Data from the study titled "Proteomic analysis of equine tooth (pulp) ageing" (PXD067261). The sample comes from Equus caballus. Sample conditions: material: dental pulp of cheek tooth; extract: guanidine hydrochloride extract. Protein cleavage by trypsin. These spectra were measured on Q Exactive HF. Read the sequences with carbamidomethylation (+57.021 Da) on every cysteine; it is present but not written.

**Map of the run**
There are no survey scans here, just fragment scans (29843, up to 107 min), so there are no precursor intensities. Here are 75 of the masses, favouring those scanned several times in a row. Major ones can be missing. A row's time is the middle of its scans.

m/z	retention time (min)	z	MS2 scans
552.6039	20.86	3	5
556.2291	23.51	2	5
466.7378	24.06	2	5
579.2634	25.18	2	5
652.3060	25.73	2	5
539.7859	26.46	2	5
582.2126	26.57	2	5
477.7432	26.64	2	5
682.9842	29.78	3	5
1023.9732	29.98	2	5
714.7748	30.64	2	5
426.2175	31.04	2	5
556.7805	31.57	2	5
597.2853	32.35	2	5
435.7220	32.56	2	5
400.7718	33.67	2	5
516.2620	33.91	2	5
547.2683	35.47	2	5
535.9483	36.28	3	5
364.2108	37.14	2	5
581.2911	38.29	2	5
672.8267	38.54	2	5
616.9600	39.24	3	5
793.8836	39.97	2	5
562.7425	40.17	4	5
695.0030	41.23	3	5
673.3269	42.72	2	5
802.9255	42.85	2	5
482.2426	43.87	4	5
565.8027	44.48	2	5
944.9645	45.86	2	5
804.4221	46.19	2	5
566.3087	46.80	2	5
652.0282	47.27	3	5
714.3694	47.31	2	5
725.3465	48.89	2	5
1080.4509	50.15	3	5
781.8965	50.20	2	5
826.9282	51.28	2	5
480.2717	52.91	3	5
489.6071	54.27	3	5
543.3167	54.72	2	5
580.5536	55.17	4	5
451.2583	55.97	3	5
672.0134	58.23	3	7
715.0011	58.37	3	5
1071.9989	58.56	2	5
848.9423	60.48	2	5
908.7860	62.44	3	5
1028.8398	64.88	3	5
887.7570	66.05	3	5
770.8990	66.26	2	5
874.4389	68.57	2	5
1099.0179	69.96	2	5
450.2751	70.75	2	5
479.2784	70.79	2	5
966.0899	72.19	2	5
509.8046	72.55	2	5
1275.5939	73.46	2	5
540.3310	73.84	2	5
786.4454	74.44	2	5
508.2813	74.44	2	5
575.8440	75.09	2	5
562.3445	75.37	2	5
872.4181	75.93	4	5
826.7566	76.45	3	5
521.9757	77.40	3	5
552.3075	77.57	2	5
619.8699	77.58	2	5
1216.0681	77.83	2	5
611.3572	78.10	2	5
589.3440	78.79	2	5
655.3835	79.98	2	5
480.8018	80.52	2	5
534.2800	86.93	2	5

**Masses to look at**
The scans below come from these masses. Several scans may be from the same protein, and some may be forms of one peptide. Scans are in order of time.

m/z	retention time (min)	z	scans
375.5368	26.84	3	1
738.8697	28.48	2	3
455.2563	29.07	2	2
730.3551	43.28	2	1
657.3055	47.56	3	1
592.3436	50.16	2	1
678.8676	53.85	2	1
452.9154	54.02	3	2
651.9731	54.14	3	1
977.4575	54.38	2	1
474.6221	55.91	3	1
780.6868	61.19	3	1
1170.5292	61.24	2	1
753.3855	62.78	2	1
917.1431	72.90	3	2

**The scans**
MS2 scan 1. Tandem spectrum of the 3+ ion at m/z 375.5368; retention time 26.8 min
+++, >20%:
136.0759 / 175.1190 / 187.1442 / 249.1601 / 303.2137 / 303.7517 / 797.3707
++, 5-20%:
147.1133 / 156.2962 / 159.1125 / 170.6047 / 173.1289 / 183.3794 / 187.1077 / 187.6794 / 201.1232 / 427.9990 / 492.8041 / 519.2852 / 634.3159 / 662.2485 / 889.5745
Assignments: 136.0759 [immonium Y], 175.1190 [y1], 187.1442 [a2], 303.2137 [y2], 519.2852 [y4], 634.3159 [y5], 797.3707 [y6]
Proposed sequence: TLIYDDTKR
Estimated confidence: likely
Other possibilities: TLIYDTN[Deamidated]KR [unlikely]
The fragments do not clearly separate these candidates.

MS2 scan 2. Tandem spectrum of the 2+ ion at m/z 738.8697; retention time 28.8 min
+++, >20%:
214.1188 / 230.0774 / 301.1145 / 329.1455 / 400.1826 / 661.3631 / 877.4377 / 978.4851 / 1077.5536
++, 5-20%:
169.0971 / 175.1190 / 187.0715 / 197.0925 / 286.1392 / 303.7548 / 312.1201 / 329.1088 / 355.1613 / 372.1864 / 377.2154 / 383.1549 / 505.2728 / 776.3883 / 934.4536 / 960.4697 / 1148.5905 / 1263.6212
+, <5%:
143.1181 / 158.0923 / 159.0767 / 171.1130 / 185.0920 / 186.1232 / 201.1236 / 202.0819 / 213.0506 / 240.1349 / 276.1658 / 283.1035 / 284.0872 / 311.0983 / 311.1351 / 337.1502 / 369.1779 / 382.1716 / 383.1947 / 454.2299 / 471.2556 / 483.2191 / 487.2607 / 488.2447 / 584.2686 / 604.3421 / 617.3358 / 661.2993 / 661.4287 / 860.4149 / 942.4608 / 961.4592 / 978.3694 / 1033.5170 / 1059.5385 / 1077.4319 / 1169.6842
Assignments: 143.1181 [int. AV-28], 158.0923 [y1-17], 159.0767 [int. DA-28], 171.1130 [int. AV], 175.1190 [y1], 186.1232 [a2], 187.0715 [int. DA], 197.0925 [b2-17], 201.1236 [int. VT], 202.0819 [int. ND-28], 214.1188 [b2], 230.0774 [int. ND], 276.1658 [y2], 286.1392 [int. DAV], 301.1145 [int. NDA], 311.1351 [b3-18], 312.1201 [b3-17], 329.1455 [b3], 372.1864 [a4], 377.2154 [y3], 382.1716 [b4-18], 383.1549 [b4-17], 400.1826 [b4], 487.2607 [y4-18], 488.2447 [y4-17], 505.2728 [y4], 604.3421 [y5], 661.3631 [y6], 776.3883 [y7], 860.4149 [y8-17], 877.4377 [y8], 960.4697 [y9-18], 961.4592 [y9-17], 978.4851 [y9], 1059.5385 [y10-18], 1077.5536 [y10], 1148.5905 [y11], 1263.6212 [y12]
Proposed sequence: VNDAVTTDGVQTTR
Estimated confidence: confident
Source protein: Immmunoglobulin lambda light chain variable region (IGL, A0A0A1E955)

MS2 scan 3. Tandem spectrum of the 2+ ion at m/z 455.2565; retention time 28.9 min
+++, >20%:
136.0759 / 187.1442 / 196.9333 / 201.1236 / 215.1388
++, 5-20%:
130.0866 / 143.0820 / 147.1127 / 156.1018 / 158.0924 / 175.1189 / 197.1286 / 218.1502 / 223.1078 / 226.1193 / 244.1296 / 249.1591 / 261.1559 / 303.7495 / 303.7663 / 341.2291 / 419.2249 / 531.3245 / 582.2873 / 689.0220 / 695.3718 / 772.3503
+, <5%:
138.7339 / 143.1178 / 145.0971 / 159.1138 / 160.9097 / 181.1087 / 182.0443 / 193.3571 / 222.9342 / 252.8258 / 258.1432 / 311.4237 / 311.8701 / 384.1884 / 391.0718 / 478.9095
Assignments: 130.0866 [y1-17], 136.0759 [immonium Y], 147.1127 [y1], 187.1442 [a2], 197.1286 [b2-18], 215.1388 [b2], 244.1296 [y2-17], 261.1559 [y2], 419.2249 [y4], 582.2873 [y5], 695.3718 [y6]
Proposed sequence: TLIYASNK
Estimated confidence: likely

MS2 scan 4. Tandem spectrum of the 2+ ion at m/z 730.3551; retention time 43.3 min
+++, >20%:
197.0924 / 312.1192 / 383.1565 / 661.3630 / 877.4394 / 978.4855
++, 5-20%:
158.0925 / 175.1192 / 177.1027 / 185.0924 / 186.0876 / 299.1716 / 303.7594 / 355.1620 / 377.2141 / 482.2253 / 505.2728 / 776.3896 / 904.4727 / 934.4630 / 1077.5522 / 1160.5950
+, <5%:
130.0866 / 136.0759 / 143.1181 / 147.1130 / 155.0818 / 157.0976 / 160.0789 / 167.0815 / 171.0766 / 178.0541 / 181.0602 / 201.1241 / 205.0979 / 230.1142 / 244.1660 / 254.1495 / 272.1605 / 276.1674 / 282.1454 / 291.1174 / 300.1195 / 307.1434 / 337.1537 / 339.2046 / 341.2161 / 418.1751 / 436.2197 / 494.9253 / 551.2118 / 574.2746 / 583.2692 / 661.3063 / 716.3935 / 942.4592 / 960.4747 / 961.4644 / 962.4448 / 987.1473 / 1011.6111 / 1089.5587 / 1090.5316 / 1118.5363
Relative to scan 2, the neutral mass is about 17.03 Da lighter. Recurring here: scan 2's y2, y3, y4, y6, y7, y8, y9 and y10. Moved by the same mass: that scan's b2 to 197.0924, b3 to 312.1192, b4 to 383.1565.
Assignments: 157.0976 [int. GV], 158.0925 [y1-17], 175.1192 [y1], 197.0924 [b2], 201.1241 [int. VT], 230.1142 [int. QT], 254.1495 [int. AVT-18], 272.1605 [int. AVT], 276.1674 [y2], 312.1192 [b3], 355.1620 [a4], 377.2141 [y3], 383.1565 [b4], 482.2253 [b5], 505.2728 [y4], 583.2692 [b6], 661.3630 [y6], 776.3896 [y7], 877.4394 [y8], 960.4747 [y9-18], 961.4644 [y9-17], 978.4855 [y9], 1077.5522 [y10]
Proposed sequence: VN[Ammonia-loss]DAVTTDGVQTTR
Estimated confidence: likely
Source protein: Immmunoglobulin lambda light chain variable region (IGL, A0A0A1E955), if the peptide is right

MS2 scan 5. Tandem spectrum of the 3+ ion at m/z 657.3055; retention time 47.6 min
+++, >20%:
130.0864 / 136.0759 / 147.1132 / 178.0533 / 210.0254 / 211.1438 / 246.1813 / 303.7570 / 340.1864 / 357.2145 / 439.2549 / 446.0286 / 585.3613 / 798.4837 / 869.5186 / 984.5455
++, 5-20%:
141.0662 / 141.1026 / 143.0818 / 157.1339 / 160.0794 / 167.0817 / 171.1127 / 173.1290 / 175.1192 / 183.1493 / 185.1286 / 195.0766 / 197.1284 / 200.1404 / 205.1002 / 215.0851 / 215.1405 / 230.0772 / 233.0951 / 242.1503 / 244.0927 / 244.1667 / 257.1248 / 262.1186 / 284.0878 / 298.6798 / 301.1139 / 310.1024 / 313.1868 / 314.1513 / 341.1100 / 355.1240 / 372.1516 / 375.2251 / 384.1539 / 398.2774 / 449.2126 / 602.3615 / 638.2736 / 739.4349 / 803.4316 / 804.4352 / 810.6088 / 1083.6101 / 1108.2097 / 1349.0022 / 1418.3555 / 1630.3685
Assignments: 130.0864 [y1-17], 136.0759 [immonium Y], 143.0818 [b2], 147.1132 [y1], 244.0927 [int. DAG], 246.1813 [y2], 257.1248 [b3], 301.1139 [int. AND], 340.1864 [int. PIE], 355.1240 [b4-17], 357.2145 [y3-18], 372.1516 [b4], 375.2251 [y3], 439.2549 [int. PIEV], 585.3613 [y5], 739.4349 [y7-64], 803.4316 [y7]
Proposed sequence: AANDAGYFNNEM[Oxidation]APIEVK
Estimated confidence: probable
Source protein: Mitochondrial 3-ketoacyl-CoA thiolase-like protein (ACAA2, K9K2H8)

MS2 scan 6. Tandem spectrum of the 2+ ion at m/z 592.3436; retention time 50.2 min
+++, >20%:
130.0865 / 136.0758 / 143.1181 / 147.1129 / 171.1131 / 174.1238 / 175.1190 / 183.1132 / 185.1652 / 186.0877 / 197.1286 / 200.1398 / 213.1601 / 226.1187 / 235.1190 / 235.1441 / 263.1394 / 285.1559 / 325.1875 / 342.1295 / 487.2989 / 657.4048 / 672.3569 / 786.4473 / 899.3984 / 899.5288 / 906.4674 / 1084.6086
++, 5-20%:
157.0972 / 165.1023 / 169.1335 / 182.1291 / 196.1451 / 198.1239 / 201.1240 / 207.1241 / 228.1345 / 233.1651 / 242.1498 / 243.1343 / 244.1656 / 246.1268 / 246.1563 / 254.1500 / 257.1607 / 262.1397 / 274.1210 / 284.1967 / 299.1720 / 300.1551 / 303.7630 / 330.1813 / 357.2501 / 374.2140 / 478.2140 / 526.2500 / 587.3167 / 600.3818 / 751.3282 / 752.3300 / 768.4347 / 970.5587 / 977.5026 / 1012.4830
Assignments: 157.0972 [b2], 175.1190 [y1], 246.1563 [y2], 257.1607 [a3], 284.1967 [int. GLL], 285.1559 [b3], 299.1720 [int. GQL], 300.1551 [int. LEG], 374.2140 [y3], 487.2989 [y4], 600.3818 [y5], 657.4048 [y6], 768.4347 [y7-18], 786.4473 [y7], 899.5288 [y8], 1084.6086 [y10]
Proposed sequence: VGQLEGLLQAR
Estimated confidence: confident
Source protein: EMILIN-1 (EMILIN1, A0A9L0SFM0)

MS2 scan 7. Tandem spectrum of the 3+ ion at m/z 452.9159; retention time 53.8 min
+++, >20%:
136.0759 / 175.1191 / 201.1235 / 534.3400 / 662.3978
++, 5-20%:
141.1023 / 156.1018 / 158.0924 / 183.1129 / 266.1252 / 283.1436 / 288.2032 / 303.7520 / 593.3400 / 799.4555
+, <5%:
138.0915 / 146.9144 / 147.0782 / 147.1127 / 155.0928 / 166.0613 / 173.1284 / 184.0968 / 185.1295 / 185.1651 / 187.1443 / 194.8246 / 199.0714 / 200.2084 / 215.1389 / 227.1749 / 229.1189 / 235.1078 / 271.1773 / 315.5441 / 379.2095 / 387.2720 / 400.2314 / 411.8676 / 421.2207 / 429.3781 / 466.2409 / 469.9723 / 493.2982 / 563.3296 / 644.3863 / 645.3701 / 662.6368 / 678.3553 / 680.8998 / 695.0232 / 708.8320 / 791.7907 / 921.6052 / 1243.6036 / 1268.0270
Assignments: 158.0924 [y1-17], 175.1191 [y1], 201.1235 [a2], 229.1189 [b2], 266.1252 [int. HQ], 271.1773 [y2-17], 288.2032 [y2], 379.2095 [int. LHQ], 387.2720 [y3], 400.2314 [y6(2+)], 466.2409 [int. SLHQ], 534.3400 [y4], 645.3701 [y5-17], 662.3978 [y5], 799.4555 [y6]
Proposed sequence: DLESLHQFVLR
Estimated confidence: confident
Source protein: Thioredoxin domain-containing protein 5 (TXNDC5, F7CZH3)

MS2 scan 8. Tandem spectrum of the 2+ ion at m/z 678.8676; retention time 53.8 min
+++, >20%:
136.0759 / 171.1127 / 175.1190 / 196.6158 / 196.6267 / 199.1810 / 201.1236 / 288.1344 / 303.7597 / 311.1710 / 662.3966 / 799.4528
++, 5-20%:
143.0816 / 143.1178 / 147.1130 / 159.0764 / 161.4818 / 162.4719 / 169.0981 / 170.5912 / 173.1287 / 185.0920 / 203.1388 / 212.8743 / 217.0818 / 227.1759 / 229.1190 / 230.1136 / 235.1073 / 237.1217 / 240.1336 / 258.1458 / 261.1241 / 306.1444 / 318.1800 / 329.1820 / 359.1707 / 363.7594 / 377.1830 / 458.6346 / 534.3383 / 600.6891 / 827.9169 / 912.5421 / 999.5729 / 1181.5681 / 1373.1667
Same neutral mass as scan 7, at another charge and at about the same time. Recurring here: scan 7's b2, y1, y4, y5 and y6.
Assignments: 175.1190 [y1], 201.1236 [a2], 229.1190 [b2], 534.3383 [y4], 662.3966 [y5], 799.4528 [y6], 912.5421 [y7], 999.5729 [y8]
Proposed sequence: DLESLHQFVLR
Estimated confidence: confident
Source protein: Thioredoxin domain-containing protein 5 (TXNDC5, F7CZH3)

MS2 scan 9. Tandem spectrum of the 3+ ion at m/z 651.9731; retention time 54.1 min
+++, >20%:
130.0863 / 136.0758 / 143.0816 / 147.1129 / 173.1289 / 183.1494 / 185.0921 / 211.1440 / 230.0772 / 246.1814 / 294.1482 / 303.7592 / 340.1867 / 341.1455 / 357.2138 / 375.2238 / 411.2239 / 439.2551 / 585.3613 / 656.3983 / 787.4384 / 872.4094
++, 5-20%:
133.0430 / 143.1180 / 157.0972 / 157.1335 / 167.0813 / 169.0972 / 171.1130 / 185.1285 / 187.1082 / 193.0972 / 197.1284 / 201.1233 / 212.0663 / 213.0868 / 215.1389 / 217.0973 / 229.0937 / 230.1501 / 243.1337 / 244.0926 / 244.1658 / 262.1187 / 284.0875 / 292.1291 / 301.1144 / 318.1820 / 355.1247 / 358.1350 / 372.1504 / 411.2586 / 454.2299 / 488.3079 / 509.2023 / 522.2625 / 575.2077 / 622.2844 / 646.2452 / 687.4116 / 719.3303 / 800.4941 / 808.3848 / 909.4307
Against scan 5, the neutral mass is about 16.00 Da lighter. The peaks in common include that scan's b2, b4, y1, y2, y3 and y5. Moved by the same mass: that scan's y7 to 787.4384.
Assignments: 130.0863 [y1-17], 136.0758 [immonium Y], 143.0816 [b2], 147.1129 [y1], 244.0926 [int. DAG], 246.1814 [y2], 292.1291 [int. AGY], 301.1144 [int. AND], 340.1867 [int. PIE], 355.1247 [b4-17], 357.2138 [y3-18], 358.1350 [int. NNE], 372.1504 [b4], 375.2238 [y3], 411.2239 [int. APIE], 439.2551 [int. PIEV], 488.3079 [y4], 585.3613 [y5], 646.2452 [b7-17], 656.3983 [y6], 787.4384 [y7]
Proposed sequence: AANDAGYFNNEMAPIEVK
Estimated confidence: confident
Source protein: Mitochondrial 3-ketoacyl-CoA thiolase-like protein (ACAA2, K9K2H8)

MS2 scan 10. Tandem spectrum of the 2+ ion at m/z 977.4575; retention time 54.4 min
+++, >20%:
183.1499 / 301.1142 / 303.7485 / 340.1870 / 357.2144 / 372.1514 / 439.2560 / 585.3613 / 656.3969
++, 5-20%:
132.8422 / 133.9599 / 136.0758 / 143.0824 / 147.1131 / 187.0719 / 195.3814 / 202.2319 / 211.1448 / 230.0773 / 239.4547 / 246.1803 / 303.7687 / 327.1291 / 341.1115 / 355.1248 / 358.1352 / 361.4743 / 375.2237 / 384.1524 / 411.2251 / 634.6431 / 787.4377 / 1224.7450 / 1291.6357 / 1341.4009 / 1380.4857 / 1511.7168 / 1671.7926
The same neutral mass as scan 9, in a different charge state and at about the same time. The peaks in common include scan 9's b2, b4, y1, y2, y3, y5, y6 and y7.
Assignments: 136.0758 [immonium Y], 143.0824 [b2], 147.1131 [y1], 183.1499 [int. PI-28], 187.0719 [int. DA], 211.1448 [int. PI], 230.0773 [int. ND], 246.1803 [y2], 301.1142 [int. AND], 340.1870 [int. PIE], 355.1248 [b4-17], 357.2144 [y3-18], 358.1352 [int. NNE], 372.1514 [b4], 375.2237 [y3], 411.2251 [int. APIE], 439.2560 [int. PIEV], 585.3613 [y5], 656.3969 [y6], 787.4377 [y7], 1291.6357 [y11], 1511.7168 [y13]
Proposed sequence: AANDAGYFNNEMAPIEVK
Estimated confidence: confident
Source protein: Mitochondrial 3-ketoacyl-CoA thiolase-like protein (ACAA2, K9K2H8)

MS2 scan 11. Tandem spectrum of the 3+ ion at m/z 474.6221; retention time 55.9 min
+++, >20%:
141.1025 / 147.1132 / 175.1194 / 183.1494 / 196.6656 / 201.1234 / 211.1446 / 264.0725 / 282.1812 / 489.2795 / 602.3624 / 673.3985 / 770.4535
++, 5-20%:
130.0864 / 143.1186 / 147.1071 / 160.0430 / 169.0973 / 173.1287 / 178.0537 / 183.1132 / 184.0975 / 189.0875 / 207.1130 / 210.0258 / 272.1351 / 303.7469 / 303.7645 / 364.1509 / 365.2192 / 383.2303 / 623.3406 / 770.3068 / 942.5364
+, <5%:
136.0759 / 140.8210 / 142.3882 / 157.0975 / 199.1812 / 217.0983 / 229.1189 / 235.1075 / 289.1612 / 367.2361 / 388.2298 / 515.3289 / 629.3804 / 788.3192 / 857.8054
Assignments: 157.0975 [b2], 175.1194 [y1], 272.1351 [y2-17], 282.1812 [int. PIA], 289.1612 [y2], 367.2361 [b4], 383.2303 [int. PIAT], 388.2298 [y3], 489.2795 [y4], 602.3624 [y5], 673.3985 [y6], 770.4535 [y7], 942.5364 [y9]
Proposed sequence: VGIPIATPALTVNR
Estimated confidence: confident
Source protein: Mitochondrial 3-ketoacyl-CoA thiolase-like protein (ACAA2, K9K2H8)

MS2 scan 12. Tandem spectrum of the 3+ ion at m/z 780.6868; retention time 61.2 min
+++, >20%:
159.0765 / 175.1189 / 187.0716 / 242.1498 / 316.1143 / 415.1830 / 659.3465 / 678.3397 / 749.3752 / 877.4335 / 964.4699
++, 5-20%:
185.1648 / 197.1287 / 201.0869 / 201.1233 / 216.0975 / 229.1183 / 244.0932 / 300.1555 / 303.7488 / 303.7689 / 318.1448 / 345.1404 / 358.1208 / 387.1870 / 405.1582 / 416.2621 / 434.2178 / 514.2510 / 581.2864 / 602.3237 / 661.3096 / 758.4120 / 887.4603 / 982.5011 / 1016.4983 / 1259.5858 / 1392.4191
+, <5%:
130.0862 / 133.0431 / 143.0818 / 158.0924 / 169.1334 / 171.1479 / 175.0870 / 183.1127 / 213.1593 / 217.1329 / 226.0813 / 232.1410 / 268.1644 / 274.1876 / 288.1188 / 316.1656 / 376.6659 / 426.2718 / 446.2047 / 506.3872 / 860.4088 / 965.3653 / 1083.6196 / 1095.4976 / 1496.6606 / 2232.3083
Assignments: 133.0431 [immonium C(cam)], 158.0924 [y1-17], 159.0765 [a2], 175.1189 [y1], 185.1648 [int. VL-28], 187.0716 [b2], 201.0869 [int. AE], 201.1233 [int. EV-28], 213.1593 [int. VL], 216.0975 [int. SQ], 226.0813 [int. EN-18], 229.1183 [int. EV], 244.0932 [int. EN], 274.1876 [y2], 288.1188 [a3], 300.1555 [int. AEV], 316.1143 [b3], 316.1656 [int. APF], 345.1404 [int. TEN], 387.1870 [a4], 405.1582 [int. PFC], 415.1830 [b4], 434.2178 [y3], 514.2510 [b5], 581.2864 [y4], 661.3096 [y5-17], 678.3397 [y5], 749.3752 [y6], 860.4088 [y7-17], 877.4335 [y7], 964.4699 [y8], 1095.4976 [y9], 1496.6606 [y13]
Proposed sequence: DAEVVLCGGTENMSQAPFCVR
Estimated confidence: confident
Source protein: Mitochondrial 3-ketoacyl-CoA thiolase-like protein (ACAA2, K9K2H8)

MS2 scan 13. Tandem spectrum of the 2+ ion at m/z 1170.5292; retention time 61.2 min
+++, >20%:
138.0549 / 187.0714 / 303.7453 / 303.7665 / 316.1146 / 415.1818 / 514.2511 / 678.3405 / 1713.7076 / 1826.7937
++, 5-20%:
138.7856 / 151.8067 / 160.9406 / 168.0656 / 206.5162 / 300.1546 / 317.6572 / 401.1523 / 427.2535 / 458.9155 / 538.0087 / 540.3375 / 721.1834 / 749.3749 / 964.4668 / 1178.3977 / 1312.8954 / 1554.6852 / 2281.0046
The same neutral mass as scan 12, at another charge and at about the same time. Recurring here: that scan's b2, b3, b4, b5, y5, y6 and y8.
Assignments: 187.0714 [b2], 300.1546 [int. AEV], 316.1146 [b3], 415.1818 [b4], 514.2511 [b5], 678.3405 [y5], 749.3749 [y6], 964.4668 [y8], 1713.7076 [y15], 1826.7937 [y16]
Proposed sequence: DAEVVLCGGTENMSQAPFCVR
Estimated confidence: probable
Source protein: Mitochondrial 3-ketoacyl-CoA thiolase-like protein (ACAA2, K9K2H8)

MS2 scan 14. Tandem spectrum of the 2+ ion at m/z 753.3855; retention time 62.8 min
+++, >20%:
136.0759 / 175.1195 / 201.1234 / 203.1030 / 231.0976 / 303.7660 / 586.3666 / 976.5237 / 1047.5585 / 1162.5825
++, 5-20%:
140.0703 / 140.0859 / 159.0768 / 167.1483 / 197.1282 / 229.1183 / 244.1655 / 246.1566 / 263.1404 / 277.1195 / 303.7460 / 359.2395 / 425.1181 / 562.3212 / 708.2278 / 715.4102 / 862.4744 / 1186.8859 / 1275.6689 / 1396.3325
Assignments: 175.1195 [y1], 201.1234 [int. LD-28], 203.1030 [a2], 229.1183 [int. LD], 231.0976 [b2], 246.1566 [y2], 277.1195 [int. FE], 359.2395 [y3], 586.3666 [y5], 715.4102 [y6], 862.4744 [y7], 976.5237 [y8], 1047.5585 [y9], 1162.5825 [y10], 1275.6689 [y11]
Proposed sequence: TELDANFENLLAR
Estimated confidence: confident
Source protein: Endophilin-B2 (SH3GLB2, A0A9L0RNE7)

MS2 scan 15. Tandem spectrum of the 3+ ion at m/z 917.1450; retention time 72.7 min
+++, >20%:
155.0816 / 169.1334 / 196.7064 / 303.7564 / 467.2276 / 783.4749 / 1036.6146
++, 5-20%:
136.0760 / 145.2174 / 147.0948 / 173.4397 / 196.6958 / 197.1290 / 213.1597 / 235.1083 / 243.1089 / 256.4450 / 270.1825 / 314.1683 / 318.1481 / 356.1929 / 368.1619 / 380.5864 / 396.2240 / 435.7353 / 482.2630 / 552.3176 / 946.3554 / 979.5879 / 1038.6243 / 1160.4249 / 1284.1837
Assignments: 136.0760 [immonium Y], 213.1597 [b2], 243.1089 [int. NGA], 270.1825 [b3], 318.1481 [int. LM[Oxidation]G], 356.1929 [int. AING], 368.1619 [int. GYF], 396.2240 [int. PAIN], 467.2276 [int. VGYF], 783.4749 [y8], 979.5879 [y10], 1036.6146 [y11]
Proposed sequence: IVGYFVSGCDPSLM[Oxidation]GIGPVPAINGALK selected as M+1
Estimated confidence: possible
Other possibilities: IVGYFVSGCDP[Oxidation]SLMGIGPVPAINGALK selected as M+1 [unlikely]
Same sequence; the site is what is uncertain.
Source protein: Mitochondrial 3-ketoacyl-CoA thiolase-like protein (ACAA2, K9K2H8), if the peptide is right

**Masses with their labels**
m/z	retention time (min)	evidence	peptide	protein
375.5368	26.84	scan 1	TLIYDDTKR (uncertain)	-
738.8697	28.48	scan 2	VNDAVTTDGVQTTR	IGL
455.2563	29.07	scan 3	TLIYASNK (uncertain)	-
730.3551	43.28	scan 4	VN[Ammonia-loss]DAVTTDGVQTTR (uncertain)	IGL, if the peptide is right
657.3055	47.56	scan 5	AANDAGYFNNEM[Oxidation]APIEVK	ACAA2
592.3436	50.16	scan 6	VGQLEGLLQAR	EMILIN1
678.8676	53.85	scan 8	DLESLHQFVLR	TXNDC5
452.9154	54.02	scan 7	DLESLHQFVLR	TXNDC5
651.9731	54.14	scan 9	AANDAGYFNNEMAPIEVK	ACAA2
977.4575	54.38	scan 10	AANDAGYFNNEMAPIEVK	ACAA2
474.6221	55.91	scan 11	VGIPIATPALTVNR	ACAA2
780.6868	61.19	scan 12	DAEVVLCGGTENMSQAPFCVR	ACAA2
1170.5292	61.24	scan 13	DAEVVLCGGTENMSQAPFCVR	ACAA2
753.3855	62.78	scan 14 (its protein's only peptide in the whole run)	TELDANFENLLAR	SH3GLB2 (rests on one peptide)
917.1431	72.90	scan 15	IVGYFVSGCDPSLM[Oxidation]GIGPVPAINGALK selected as M+1 (only a guess)	ACAA2, if the peptide is right

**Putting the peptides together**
- Scans 5, 9, 10, 11, 12 and 13: 3 peptides of Mitochondrial 3-ketoacyl-CoA thiolase-like protein (ACAA2, K9K2H8). These scans cover residues 77-90, 110-130 and 192-209 of its 397 residues. Scan 15 may belong here too.